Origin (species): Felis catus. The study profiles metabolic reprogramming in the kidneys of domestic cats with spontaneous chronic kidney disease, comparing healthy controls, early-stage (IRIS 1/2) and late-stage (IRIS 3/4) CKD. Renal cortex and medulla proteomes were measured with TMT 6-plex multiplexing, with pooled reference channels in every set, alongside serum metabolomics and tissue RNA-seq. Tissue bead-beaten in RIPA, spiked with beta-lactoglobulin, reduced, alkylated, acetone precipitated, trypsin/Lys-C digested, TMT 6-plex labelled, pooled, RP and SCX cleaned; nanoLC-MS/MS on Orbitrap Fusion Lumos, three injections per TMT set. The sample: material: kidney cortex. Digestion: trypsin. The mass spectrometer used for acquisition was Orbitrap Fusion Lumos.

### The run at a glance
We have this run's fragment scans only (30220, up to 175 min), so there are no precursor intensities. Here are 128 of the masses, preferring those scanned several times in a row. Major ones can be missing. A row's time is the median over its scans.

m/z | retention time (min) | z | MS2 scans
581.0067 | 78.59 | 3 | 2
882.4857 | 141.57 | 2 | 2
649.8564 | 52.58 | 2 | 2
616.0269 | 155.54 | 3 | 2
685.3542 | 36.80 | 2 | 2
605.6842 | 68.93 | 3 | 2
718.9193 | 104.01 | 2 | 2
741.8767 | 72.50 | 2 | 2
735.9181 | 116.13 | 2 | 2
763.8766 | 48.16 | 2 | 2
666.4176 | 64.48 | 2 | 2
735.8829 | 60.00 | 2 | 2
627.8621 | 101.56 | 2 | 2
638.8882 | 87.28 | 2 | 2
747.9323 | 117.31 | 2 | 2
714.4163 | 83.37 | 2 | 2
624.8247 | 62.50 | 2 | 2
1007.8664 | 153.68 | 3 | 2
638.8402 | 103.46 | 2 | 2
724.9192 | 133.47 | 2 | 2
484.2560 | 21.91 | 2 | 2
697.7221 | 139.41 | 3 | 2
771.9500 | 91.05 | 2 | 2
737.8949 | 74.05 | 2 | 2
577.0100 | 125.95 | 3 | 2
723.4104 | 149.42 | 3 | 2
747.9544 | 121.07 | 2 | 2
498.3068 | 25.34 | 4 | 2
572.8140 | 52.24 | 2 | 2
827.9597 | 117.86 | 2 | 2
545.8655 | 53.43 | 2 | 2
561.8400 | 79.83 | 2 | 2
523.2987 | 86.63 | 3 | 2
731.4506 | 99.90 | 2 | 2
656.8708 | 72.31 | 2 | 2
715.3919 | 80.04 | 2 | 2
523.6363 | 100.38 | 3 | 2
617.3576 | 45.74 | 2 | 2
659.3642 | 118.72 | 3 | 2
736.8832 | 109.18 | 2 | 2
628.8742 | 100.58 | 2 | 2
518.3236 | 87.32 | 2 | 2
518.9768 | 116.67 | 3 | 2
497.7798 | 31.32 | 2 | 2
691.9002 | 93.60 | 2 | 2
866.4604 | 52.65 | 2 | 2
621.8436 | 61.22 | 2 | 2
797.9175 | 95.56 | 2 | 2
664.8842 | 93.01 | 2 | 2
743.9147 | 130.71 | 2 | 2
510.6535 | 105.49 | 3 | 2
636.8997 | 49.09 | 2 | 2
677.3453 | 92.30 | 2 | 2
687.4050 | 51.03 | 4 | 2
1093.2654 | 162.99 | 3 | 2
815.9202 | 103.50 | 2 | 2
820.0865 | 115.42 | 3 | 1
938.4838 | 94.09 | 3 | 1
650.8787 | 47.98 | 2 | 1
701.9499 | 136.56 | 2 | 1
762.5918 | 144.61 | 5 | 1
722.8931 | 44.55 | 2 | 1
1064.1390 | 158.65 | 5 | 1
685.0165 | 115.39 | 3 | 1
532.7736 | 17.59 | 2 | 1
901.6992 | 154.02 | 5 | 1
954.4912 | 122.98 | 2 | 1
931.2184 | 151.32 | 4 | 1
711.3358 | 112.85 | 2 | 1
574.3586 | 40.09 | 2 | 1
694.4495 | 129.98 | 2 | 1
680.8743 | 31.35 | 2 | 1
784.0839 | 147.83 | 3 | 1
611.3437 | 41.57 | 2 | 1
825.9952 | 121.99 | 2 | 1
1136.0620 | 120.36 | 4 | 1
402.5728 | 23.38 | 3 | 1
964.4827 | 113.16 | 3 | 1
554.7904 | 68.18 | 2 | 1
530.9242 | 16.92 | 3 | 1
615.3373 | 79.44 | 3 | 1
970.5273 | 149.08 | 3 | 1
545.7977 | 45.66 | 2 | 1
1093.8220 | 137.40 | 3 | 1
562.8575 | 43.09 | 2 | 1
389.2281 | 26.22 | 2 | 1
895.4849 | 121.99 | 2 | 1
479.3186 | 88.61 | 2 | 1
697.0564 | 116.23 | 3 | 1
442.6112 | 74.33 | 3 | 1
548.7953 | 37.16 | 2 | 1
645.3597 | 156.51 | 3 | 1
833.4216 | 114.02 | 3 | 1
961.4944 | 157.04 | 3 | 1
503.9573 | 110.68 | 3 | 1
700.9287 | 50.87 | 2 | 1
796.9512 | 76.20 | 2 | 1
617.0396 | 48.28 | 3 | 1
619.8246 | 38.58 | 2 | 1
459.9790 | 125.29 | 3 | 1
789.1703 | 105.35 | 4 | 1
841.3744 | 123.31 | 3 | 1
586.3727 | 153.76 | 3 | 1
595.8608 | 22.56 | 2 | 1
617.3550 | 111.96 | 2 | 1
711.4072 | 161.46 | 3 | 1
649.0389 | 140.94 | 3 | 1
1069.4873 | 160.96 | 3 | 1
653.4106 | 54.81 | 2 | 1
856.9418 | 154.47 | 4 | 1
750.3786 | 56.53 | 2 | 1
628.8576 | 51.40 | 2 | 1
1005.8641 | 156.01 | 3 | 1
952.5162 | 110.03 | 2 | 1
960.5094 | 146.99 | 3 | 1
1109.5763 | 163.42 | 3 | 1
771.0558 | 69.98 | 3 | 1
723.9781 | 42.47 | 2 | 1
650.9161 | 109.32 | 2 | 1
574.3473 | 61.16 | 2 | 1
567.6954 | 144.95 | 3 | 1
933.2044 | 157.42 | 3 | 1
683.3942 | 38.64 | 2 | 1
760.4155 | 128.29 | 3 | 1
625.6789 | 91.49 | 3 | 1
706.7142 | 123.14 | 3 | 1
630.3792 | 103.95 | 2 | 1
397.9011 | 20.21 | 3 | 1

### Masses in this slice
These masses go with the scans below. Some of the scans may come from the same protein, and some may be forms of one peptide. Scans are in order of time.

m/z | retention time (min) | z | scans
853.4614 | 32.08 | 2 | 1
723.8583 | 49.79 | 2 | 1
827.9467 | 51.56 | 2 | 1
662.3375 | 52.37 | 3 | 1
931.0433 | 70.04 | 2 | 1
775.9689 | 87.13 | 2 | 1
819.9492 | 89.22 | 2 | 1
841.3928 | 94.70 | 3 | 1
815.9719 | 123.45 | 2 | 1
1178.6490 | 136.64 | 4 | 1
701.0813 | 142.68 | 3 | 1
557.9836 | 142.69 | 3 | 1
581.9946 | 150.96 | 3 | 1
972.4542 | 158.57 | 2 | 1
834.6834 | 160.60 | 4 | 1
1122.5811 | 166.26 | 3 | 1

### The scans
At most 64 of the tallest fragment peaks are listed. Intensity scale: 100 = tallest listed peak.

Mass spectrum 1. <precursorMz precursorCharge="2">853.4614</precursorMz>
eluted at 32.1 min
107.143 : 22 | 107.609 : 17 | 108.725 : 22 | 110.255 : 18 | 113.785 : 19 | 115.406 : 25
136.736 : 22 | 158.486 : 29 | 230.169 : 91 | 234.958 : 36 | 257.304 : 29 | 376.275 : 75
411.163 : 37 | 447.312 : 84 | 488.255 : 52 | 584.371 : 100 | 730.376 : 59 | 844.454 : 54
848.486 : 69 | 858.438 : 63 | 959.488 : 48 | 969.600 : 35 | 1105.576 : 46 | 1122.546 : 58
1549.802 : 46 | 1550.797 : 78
Putative IDs:
- [TMT6plex]-EELEQTYHAK[TMT6plex] (0.99)
Protein: Lamin B1 (LMNB1, A0ABI7YMP2)
Annotated peaks: 230.17 tag ion; 376.28 y1+; 447.31 y2+; 488.26 b2+; 584.37 y3+; 730.38 b4+; 844.45 precursor-H2O++; 848.49 y5+; 858.44 b5+; 959.49 b6+; 1105.58 y7+; 1122.55 b7+

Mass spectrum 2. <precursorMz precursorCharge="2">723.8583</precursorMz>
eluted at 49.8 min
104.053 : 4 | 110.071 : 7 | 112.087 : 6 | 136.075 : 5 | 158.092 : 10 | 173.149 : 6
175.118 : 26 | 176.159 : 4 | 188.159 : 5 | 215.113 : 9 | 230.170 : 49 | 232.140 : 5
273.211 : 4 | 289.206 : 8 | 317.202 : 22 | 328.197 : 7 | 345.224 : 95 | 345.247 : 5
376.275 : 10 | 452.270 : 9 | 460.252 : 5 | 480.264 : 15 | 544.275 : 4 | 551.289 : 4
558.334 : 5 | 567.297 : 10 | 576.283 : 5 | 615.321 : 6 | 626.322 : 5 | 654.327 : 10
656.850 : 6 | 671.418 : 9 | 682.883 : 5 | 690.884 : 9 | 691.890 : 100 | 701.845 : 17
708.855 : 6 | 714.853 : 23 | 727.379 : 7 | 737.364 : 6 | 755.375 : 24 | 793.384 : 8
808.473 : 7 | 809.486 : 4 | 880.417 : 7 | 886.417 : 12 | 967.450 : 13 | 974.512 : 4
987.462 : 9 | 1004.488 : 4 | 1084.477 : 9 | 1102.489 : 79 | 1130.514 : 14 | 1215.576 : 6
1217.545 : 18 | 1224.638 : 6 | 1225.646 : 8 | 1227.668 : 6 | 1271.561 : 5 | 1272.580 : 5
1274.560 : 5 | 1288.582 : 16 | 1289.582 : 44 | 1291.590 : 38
Putative IDs:
- [TMT6plex]-SYSSTMTDLGR (0.99)
Protein: Sorbin and SH3 domain containing 2 (SORBS2, A0ABI7X4B2)
Annotated peaks: 104.05 imm. M; 112.09 imm. R-NH3; 136.08 imm. Y; 158.09 y1-NH3+; 175.12 y1+; 215.11 y2-NH3+; 230.17 tag ion; 232.14 y2+; 289.21 a1+; 317.20 b1+; 328.20 y3-NH3+; 345.22 y3+; 452.27 a2+; 460.25 y4+; 480.26 b2+; 544.28 y5-NH3+; 567.30 b3+; 654.33 b4+; 714.85 precursor-H2O++; 727.38 a5+; 737.36 b5-H2O+; 755.38 b5+; 793.38 y7+; 880.42 y8+; 886.42 b6+; 967.45 y9+; 987.46 b7+; 1084.48 b8-H2O+; 1102.49 b8+; 1130.51 y10+; 1215.58 b9+

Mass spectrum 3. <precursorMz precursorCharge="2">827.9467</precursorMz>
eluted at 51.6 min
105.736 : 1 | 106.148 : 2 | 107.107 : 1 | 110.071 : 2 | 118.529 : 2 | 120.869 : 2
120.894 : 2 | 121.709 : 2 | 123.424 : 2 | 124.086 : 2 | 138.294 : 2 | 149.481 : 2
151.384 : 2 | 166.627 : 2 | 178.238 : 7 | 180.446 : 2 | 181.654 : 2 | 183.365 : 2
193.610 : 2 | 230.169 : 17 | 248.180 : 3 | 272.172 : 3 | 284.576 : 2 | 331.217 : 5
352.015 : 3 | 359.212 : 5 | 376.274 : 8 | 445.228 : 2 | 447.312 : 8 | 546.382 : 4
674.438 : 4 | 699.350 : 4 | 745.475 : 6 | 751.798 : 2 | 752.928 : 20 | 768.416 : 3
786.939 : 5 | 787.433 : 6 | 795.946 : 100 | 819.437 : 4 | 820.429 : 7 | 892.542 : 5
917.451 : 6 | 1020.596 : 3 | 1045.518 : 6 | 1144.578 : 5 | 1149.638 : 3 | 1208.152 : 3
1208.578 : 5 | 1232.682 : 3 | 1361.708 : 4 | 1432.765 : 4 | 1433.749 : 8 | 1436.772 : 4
Putative IDs:
- [TMT6plex]-EM[Oxidation]EQFAQVAK[TMT6plex] (0.99)
Protein: NADH dehydrogenase [ubiquinone] 1 beta subcomplex subunit 10 (NDUFB10, A0ABI7WCT0)
Annotated peaks: 230.17 tag ion; 331.22 a1+; 359.21 b1+; 376.27 y1+; 447.31 y2+; 546.38 y3+; 674.44 y4+; 699.35 b4-CH4SO+; 745.48 y5+; 795.95 precursor-CH4SO++; 819.44 precursor-NH3++; 892.54 y6+; 917.45 b6-CH4SO+; 1020.60 y7+; 1045.52 b7-CH4SO+; 1144.58 b8-CH4SO+; 1149.64 y8+; 1208.58 b8+; 1232.68 y9-CH4SO+

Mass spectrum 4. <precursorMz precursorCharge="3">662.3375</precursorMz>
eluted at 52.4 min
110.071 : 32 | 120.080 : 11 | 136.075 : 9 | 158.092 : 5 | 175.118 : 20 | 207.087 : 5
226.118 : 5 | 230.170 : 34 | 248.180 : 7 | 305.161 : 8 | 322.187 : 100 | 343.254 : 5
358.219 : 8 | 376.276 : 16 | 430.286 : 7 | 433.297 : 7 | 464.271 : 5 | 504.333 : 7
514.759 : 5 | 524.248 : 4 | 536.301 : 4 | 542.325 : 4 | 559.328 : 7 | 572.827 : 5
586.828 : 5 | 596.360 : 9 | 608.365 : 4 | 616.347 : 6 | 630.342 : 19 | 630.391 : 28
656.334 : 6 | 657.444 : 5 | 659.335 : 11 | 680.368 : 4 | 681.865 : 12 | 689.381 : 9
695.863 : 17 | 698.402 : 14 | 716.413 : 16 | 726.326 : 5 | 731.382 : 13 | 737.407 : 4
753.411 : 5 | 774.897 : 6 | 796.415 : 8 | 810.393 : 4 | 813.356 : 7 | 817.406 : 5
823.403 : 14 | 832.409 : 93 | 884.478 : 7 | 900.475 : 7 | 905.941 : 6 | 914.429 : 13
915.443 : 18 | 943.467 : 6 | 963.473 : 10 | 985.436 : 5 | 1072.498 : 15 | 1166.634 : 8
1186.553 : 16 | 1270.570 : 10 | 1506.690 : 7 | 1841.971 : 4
Putative IDs:
- [TMT6plex]-SLERPTSATSMASDFR (0.99)
Protein: Sorbin and SH3 domain containing 2 (SORBS2, A0ABI7X4B2)
Annotated peaks: 120.08 imm. F; 158.09 y1-NH3+; 175.12 y1+; 230.17 tag ion; 305.16 y2-NH3+; 322.19 y2+; 358.22 b4++; 430.29 b2+; 524.25 y4+; 536.30 b8++; 559.33 b3+; 586.83 b9++; 630.34 b10++; 656.33 precursor-H2O+++; 695.86 b11++; 698.40 b4-NH3+; 726.33 y6+; 731.38 b12++; 774.90 b13++; 813.36 y7+; 823.40 b14-H2O++; 832.41 b14++; 905.94 b15++; 985.44 y9+; 1270.57 y12+

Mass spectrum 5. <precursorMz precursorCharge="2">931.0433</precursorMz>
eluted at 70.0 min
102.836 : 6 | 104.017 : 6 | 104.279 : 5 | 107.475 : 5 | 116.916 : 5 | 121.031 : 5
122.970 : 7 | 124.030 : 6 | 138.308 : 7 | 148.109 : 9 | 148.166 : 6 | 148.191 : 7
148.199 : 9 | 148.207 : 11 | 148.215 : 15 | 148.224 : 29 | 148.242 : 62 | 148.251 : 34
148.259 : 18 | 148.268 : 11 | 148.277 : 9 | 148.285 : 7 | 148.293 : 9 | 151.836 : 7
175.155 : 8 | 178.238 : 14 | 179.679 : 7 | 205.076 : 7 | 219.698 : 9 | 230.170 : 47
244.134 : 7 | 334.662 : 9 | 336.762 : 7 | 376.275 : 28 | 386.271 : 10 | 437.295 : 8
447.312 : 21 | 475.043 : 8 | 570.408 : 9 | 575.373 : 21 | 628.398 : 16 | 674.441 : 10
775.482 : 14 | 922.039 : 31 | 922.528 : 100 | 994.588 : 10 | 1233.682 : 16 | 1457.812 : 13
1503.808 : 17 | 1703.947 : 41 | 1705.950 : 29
Putative IDs:
- [TMT6plex]-RLESLEETVQAK[TMT6plex] (0.99)
Protein: Coronin (CORO1A, A0ABI7ZW80)
Annotated peaks: 230.17 tag ion; 376.28 y1+; 386.27 b1+; 447.31 y2+; 575.37 y3+; 628.40 b3+; 674.44 y4+; 775.48 y5+; 922.04 precursor-H2O++; 922.53 precursor-NH3++; 1233.68 y9+; 1457.81 y11-H2O+

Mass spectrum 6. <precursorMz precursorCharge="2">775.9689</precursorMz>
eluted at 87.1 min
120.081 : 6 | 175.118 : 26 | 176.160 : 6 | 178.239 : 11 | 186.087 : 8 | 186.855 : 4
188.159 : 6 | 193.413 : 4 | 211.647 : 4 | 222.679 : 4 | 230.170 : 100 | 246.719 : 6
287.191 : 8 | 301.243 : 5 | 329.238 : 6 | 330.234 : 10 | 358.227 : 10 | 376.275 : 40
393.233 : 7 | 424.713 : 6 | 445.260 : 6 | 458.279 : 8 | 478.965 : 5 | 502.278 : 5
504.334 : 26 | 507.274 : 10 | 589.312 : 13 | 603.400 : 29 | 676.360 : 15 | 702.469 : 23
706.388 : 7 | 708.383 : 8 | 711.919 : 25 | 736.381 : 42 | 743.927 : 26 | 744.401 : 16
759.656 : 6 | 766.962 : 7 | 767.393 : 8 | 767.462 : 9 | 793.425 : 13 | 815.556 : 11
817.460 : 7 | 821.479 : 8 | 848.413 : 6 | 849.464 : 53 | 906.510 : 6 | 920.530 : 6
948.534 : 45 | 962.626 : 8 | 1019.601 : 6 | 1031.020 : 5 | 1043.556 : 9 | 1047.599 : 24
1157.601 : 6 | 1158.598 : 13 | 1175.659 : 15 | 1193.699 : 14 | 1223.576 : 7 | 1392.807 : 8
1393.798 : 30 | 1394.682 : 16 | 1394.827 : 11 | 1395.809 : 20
Putative IDs:
- [TMT6plex]-GASGSFIVVQK[TMT6plex] (0.99)
Protein: Heterochromatin protein 1-binding protein 3 (HP1BP3, A0ABI8A7Z1)
Annotated peaks: 120.08 imm. F; 230.17 tag ion; 287.19 b1+; 330.23 a2+; 358.23 b2+; 376.28 y1+; 445.26 b3+; 502.28 b4+; 504.33 y2+; 589.31 b5+; 603.40 y3+; 702.47 y4+; 708.38 a6+; 736.38 b6+; 766.96 precursor-H2O++; 767.46 precursor-H2O++ M+1; 815.56 y5+; 849.46 b7+; 948.53 b8+; 962.63 y6+; 1019.60 a9+; 1047.60 b9+; 1175.66 b10+; 1193.70 y9+

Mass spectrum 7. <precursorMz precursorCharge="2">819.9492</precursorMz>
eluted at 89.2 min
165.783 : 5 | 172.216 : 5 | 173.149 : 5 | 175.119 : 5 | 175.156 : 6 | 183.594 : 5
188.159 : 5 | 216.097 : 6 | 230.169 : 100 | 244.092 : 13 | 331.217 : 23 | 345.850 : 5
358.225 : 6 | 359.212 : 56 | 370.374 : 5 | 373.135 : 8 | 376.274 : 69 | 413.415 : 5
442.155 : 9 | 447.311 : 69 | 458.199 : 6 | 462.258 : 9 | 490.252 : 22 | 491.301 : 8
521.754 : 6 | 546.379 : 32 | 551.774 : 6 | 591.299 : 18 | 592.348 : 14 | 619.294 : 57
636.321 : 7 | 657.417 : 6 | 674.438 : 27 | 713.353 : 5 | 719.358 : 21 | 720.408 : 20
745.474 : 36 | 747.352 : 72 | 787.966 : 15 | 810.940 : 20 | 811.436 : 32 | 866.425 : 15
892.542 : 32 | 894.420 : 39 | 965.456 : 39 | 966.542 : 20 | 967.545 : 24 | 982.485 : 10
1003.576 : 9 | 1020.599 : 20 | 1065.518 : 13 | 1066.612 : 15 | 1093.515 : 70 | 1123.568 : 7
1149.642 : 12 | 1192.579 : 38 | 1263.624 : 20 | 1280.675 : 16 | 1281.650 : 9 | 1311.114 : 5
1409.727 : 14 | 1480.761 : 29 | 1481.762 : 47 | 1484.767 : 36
Compared with scan 3, this peptide measures about 15.99 Da lighter. The peaks in common include that scan's y1+, y2+, y3+, y4+, y5+, y6+, y7+ and y8+. Moved by the same mass: scan 3's b8+ to 1192.58.
Putative IDs:
- [TMT6plex]-EMEQFAQVAK[TMT6plex] (0.99)
Protein: NADH dehydrogenase [ubiquinone] 1 beta subcomplex subunit 10 (NDUFB10, A0ABI7WCT0)
Annotated peaks: 230.17 tag ion; 331.22 a1+; 359.21 b1+; 376.27 y1+; 447.31 y2+; 462.26 a2+; 490.25 b2+; 546.38 y3+; 591.30 a3+; 619.29 b3+; 657.42 y4-NH3+; 674.44 y4+; 719.36 a4+; 745.47 y5+; 747.35 b4+; 810.94 precursor-H2O++; 811.44 precursor-NH3++; 866.43 a5+; 892.54 y6+; 894.42 b5+; 965.46 b6+; 1003.58 y7-NH3+; 1020.60 y7+; 1065.52 a7+; 1093.52 b7+; 1149.64 y8+; 1192.58 b8+; 1263.62 b9+; 1280.68 y9+

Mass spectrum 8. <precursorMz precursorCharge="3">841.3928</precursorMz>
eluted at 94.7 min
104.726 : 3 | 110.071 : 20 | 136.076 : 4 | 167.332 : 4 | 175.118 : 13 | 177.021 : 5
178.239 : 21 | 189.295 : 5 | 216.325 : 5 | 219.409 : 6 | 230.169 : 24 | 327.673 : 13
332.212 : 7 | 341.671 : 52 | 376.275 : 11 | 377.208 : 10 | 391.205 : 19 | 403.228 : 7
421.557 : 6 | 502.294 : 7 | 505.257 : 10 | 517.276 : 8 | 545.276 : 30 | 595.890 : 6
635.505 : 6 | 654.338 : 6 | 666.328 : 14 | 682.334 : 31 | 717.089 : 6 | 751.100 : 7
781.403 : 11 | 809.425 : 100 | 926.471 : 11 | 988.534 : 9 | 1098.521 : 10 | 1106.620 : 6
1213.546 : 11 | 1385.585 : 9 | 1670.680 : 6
Putative IDs:
- [TMT6plex]-EGEHVIDQGDDGDNFYVIDR (0.99)
Protein: Cyclic nucleotide-binding domain-containing protein (PRKAR2B, A0ABI7XAI9)
Annotated peaks: 110.07 imm. H; 136.08 imm. Y; 175.12 y1+; 230.17 tag ion; 341.67 b4++; 391.21 b5++; 403.23 y3+; 502.29 y4+; 505.26 b7++; 517.28 a3+; 545.28 b3+; 654.34 a4+; 682.33 b4+; 781.40 b5+; 926.47 y7+; 1098.52 y9+; 1213.55 y10+; 1385.59 y12+

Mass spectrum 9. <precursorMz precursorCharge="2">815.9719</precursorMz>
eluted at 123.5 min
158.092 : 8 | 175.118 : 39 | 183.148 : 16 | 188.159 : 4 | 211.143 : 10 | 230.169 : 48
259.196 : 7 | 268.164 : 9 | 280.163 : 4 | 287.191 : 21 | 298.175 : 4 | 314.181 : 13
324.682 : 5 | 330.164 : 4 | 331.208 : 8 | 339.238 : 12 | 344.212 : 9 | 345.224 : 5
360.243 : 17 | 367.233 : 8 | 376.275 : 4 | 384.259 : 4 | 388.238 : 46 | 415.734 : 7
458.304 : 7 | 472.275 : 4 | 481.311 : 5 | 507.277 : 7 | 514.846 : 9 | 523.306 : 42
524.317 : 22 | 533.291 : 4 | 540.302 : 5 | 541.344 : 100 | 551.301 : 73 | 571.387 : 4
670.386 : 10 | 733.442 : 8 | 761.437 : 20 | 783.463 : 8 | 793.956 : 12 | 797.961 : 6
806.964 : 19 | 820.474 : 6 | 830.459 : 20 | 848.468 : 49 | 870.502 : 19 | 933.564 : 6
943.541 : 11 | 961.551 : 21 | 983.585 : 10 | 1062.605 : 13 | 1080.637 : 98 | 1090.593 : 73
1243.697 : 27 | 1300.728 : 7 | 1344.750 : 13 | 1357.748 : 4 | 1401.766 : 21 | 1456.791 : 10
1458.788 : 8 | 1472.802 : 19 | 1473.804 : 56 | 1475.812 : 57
Putative IDs: unknown

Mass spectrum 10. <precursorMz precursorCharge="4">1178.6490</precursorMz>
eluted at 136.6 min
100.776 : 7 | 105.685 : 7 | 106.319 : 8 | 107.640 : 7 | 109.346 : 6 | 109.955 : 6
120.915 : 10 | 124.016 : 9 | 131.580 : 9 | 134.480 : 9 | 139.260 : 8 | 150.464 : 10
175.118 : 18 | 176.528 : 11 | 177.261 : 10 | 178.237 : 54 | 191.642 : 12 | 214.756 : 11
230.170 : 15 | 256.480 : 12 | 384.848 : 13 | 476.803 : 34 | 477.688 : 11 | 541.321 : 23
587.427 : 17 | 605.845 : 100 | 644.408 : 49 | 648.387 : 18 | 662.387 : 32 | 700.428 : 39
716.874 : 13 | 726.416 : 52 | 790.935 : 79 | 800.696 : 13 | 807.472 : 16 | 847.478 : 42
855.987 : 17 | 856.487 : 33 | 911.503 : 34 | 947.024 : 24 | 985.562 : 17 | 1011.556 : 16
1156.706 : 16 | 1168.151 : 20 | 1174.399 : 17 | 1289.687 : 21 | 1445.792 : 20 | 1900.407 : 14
Putative IDs: not identified

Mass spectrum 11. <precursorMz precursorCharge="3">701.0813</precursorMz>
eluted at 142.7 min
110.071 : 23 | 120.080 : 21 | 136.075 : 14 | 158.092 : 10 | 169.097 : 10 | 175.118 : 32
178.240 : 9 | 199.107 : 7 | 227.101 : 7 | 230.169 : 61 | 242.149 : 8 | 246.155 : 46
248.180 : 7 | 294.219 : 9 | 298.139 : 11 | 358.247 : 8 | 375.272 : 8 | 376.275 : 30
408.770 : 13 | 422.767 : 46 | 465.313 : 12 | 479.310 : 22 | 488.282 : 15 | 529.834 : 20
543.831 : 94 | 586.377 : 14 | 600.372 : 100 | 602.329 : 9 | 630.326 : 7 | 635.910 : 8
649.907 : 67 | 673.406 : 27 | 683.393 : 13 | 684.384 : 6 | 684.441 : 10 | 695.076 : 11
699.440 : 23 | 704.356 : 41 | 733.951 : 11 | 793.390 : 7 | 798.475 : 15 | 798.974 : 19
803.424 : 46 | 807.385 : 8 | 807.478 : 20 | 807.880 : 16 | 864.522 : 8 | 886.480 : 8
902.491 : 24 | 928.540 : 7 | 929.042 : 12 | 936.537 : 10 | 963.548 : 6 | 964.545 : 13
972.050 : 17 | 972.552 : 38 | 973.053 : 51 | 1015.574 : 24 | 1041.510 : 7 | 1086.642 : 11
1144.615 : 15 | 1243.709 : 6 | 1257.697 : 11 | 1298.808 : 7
Putative IDs:
- [TMT6plex]-K[TMT6plex]QELELVVSELEAR (0.99)
Protein: Myosin heavy chain 14 (MYH14, A0ABI8A7B1)
Annotated peaks: 158.09 y1-NH3+; 175.12 y1+; 230.17 tag ion; 246.16 y2+; 294.22 b1++; 358.25 b2++; 422.77 b3++; 479.31 b4++; 488.28 y4+; 543.83 b5++; 600.37 b6++; 649.91 b7++; 695.08 precursor-H2O+++; 699.44 b8++; 704.36 y6+; 733.95 b9-H2O++; 798.48 b10-H2O++; 798.97 b10-H2O++ M+1; 803.42 y7+; 807.48 b10++; 902.49 y8+; 928.54 b12++; 929.04 b12++ M+1; 1015.57 y9+; 1144.62 y10+; 1257.70 y11+; 1298.81 b7+

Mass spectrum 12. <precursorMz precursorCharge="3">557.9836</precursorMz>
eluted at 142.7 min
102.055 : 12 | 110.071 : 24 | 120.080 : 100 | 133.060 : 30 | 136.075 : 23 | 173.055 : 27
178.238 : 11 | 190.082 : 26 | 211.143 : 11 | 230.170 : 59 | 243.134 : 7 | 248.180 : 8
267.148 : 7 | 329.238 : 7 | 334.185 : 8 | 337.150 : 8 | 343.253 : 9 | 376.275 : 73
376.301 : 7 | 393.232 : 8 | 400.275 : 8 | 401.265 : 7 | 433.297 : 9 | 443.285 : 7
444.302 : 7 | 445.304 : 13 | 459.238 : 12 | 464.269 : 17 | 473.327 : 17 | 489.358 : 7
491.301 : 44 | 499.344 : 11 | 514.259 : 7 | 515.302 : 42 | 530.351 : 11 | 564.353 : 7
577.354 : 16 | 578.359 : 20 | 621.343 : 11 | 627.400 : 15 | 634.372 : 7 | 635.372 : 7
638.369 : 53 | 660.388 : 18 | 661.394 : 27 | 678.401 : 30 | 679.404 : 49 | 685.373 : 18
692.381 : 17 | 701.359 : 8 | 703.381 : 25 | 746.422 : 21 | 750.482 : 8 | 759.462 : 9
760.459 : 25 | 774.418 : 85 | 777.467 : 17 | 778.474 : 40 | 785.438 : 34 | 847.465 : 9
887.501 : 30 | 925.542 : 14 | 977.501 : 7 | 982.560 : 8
Putative IDs:
- [TMT6plex]-LGDTSAIFFDK[TMT6plex] (0.99)
Protein: Ig-like domain-containing protein (HLA-DMA, A0ABI8AIG2)
Annotated peaks: 120.08 imm. F; 173.06 int. GD; 230.17 tag ion; 343.25 b1+; 376.28 y1+; 400.28 b2+; 491.30 y2+; 515.30 b3+; 621.34 y3-NH3+; 638.37 y3+; 685.37 b5-H2O+; 703.38 b5+; 746.42 a6+; 774.42 b6+; 785.44 y4+; 887.50 b7+

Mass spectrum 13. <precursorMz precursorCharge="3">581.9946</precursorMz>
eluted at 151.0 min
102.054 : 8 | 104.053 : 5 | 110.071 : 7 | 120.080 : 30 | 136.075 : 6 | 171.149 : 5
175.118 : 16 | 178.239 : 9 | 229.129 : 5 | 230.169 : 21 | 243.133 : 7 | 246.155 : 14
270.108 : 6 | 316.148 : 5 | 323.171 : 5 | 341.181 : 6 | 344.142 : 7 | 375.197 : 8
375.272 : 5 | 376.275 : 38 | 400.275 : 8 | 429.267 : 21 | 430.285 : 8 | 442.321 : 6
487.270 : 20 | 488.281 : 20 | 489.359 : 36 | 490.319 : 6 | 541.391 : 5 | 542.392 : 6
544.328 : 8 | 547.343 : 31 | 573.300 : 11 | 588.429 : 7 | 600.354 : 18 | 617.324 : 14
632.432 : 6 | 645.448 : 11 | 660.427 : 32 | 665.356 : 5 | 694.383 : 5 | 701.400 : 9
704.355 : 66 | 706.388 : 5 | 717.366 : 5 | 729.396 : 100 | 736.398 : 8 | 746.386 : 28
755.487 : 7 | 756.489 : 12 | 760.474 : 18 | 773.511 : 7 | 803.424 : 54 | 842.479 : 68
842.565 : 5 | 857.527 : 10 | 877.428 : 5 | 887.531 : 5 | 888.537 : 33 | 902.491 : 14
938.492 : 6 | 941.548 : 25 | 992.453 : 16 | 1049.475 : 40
Relative to scan 11, the neutral mass is about 357.26 Da lighter. Shared peaks include that scan's y1+, y2+, y4+, y6+, y7+ and y8+. Moved by the same mass: scan 11's b7+ to 941.55 (b6+ here).
Putative IDs:
- [TMT6plex]-QELELVVSELEAR (0.99)
Protein: Myosin heavy chain 14 (MYH14, A0ABI8A7B1)
Annotated peaks: 102.05 imm. E; 175.12 y1+; 229.13 y2-NH3+; 230.17 tag ion; 243.13 int. EL; 246.16 y2+; 316.15 int. VSE; 375.20 y3+; 487.27 b2+; 488.28 y4+; 600.35 b3+; 617.32 y5+; 701.40 a4+; 704.36 y6+; 729.40 b4+; 803.42 y7+; 842.48 b5+; 902.49 y8+; 941.55 b6+

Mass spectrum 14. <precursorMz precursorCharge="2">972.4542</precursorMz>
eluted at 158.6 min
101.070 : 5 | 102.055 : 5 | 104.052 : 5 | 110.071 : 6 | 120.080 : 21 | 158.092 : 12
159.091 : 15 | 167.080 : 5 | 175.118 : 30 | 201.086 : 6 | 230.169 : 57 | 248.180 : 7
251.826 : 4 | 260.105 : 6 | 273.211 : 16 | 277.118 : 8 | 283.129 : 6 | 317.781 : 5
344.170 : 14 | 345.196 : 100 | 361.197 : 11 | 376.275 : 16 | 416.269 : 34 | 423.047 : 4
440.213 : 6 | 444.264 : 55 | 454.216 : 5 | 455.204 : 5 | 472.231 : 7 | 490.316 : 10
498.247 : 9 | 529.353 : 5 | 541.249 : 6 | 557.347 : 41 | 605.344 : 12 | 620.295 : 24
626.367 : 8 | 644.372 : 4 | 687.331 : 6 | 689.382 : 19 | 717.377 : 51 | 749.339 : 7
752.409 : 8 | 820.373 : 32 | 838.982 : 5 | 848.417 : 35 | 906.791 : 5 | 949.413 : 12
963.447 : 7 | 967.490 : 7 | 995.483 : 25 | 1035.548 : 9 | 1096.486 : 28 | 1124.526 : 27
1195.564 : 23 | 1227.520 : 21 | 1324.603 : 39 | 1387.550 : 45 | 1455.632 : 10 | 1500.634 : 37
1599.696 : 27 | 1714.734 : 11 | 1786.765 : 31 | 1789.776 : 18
Putative IDs:
- [TMT6plex]-DVLC[Carbamidomethyl]MFEAEMQWR (0.99)
Protein: NADH dehydrogenase [ubiquinone] 1 beta subcomplex subunit 10 (NDUFB10, A0ABI7WCT0)
Annotated peaks: 101.07 imm. Q; 102.06 imm. E; 104.05 imm. M; 120.08 imm. F; 158.09 y1-NH3+; 159.09 imm. W; 175.12 y1+; 201.09 int. EA; 230.17 tag ion; 260.11 int. MQ; 277.12 int. FE; 344.17 y2-NH3+; 345.20 b1+; 361.20 y2+; 416.27 a2+; 444.26 b2+; 472.23 y3-NH3+; 529.35 a3+; 557.35 b3+; 620.30 y4+; 689.38 a4+; 717.38 b4+; 749.34 y5+; 820.37 y6+; 848.42 b5+; 949.41 y7+; 963.45 precursor-H2O++; 967.49 a6+; 995.48 b6+; 1096.49 y8+; 1124.53 b7+; 1195.56 b8+; 1227.52 y9+; 1324.60 b9+; 1387.55 y10+; 1455.63 b10+; 1500.63 y11+; 1599.70 y12+

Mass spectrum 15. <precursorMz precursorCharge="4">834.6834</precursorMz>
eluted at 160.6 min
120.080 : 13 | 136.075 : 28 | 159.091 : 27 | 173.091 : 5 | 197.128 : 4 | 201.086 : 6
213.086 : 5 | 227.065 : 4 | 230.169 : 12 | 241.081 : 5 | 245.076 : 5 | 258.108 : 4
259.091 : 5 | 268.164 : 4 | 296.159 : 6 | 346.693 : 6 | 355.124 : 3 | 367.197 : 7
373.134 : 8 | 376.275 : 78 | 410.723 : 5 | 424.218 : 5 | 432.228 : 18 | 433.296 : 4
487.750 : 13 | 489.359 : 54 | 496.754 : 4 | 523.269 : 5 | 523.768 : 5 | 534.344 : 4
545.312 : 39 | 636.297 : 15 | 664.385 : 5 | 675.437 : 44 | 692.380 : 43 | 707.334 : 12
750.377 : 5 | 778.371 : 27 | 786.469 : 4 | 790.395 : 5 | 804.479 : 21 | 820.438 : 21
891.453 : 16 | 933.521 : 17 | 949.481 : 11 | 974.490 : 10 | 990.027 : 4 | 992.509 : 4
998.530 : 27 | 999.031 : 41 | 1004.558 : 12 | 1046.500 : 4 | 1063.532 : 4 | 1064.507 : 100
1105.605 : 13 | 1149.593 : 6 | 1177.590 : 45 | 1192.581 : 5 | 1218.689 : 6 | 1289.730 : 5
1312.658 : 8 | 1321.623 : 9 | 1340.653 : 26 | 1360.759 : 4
Putative IDs:
- [TMT6plex]-SDLFQEDLYPPTAGPDAALTAEEWLK[TMT6plex] (0.99)
Protein: Coronin (CORO1A, A0ABI7ZW80)
Annotated peaks: 120.08 imm. F; 136.08 imm. Y; 159.09 imm. W; 173.09 int. TA; 201.09 int. AE; 213.09 int. PD; 227.07 int. ED-H2O; 230.17 tag ion; 241.08 int. EE-H2O; 245.08 int. ED; 258.11 int. QE; 259.09 int. EE; 296.16 int. PPT; 355.12 int. QED-H2O; 367.20 int. PPTA; 373.13 int. QED; 376.28 y1+; 424.22 int. PPTAG; 432.23 b2+; 489.36 y2+; 545.31 b3+; 664.39 a4+; 675.44 y3+; 692.38 b4+; 786.47 y4-H2O+; 804.48 y4+; 820.44 b5+; 933.52 y5+; 949.48 b6+; 998.53 y17++; 999.03 y17++ M+1; 1004.56 y6+; 1046.50 b7-H2O+; 1064.51 b7+; 1105.61 y7+; 1149.59 a8+; 1177.59 b8+; 1218.69 y8+; 1289.73 y9+; 1312.66 a9+; 1340.65 b9+; 1360.76 y10+

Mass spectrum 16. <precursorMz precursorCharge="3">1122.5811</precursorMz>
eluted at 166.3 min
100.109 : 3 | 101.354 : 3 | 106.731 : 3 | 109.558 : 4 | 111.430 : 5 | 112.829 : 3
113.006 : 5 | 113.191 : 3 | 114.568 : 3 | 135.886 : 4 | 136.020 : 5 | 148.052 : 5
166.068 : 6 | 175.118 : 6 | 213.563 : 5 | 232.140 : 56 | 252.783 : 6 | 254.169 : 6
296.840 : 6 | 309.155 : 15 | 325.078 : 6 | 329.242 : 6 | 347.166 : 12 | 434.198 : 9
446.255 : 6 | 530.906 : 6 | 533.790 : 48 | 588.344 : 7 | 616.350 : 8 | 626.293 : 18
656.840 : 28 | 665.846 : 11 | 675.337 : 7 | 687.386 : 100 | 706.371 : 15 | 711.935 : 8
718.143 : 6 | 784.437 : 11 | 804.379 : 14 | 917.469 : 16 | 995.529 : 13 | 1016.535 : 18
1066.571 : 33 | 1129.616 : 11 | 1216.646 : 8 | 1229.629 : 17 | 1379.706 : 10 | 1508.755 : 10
Putative IDs: unidentified

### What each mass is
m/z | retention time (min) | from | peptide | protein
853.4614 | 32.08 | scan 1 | [TMT6plex]-EELEQTYHAK[TMT6plex] | LMNB1
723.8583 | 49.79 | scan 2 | [TMT6plex]-SYSSTMTDLGR | SORBS2
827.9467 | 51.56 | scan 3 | [TMT6plex]-EM[Oxidation]EQFAQVAK[TMT6plex] | NDUFB10
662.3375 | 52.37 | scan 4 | [TMT6plex]-SLERPTSATSMASDFR | SORBS2
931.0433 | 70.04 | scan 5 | [TMT6plex]-RLESLEETVQAK[TMT6plex] | CORO1A
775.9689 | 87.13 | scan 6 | [TMT6plex]-GASGSFIVVQK[TMT6plex] | HP1BP3
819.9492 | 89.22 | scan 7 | [TMT6plex]-EMEQFAQVAK[TMT6plex] | NDUFB10
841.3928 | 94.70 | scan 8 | [TMT6plex]-EGEHVIDQGDDGDNFYVIDR | PRKAR2B
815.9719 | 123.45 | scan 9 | unlabelled | -
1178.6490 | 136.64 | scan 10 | unlabelled | -
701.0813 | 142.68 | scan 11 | [TMT6plex]-K[TMT6plex]QELELVVSELEAR | MYH14
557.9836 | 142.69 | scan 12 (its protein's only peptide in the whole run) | [TMT6plex]-LGDTSAIFFDK[TMT6plex] | HLA-DMA (rests on one peptide)
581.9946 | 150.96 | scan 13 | [TMT6plex]-QELELVVSELEAR | MYH14
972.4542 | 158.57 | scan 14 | [TMT6plex]-DVLC[Carbamidomethyl]MFEAEMQWR | NDUFB10
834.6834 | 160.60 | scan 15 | [TMT6plex]-SDLFQEDLYPPTAGPDAALTAEEWLK[TMT6plex] | CORO1A
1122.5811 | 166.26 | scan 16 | unlabelled | -

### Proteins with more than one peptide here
- Scans 2 and 4: 2 peptides of Sorbin and SH3 domain containing 2 (SORBS2, A0ABI7X4B2). These scans cover residues 642-657 and 1244-1254 of its 1504 residues.
- Scans 3, 7 and 14: 2 peptides of NADH dehydrogenase [ubiquinone] 1 beta subcomplex subunit 10 (NDUFB10, A0ABI7WCT0). These scans cover residues 75-87 and 122-131 of its 170 residues.
- Scans 5 and 15: 2 peptides of Coronin (CORO1A, A0ABI7ZW80). These scans cover residues 369-394 and 463-474 of its 474 residues.
- Scans 11 and 13: 2 peptides of Myosin heavy chain 14 (MYH14, A0ABI8A7B1). These scans cover residues 885-898 of its 1949 residues.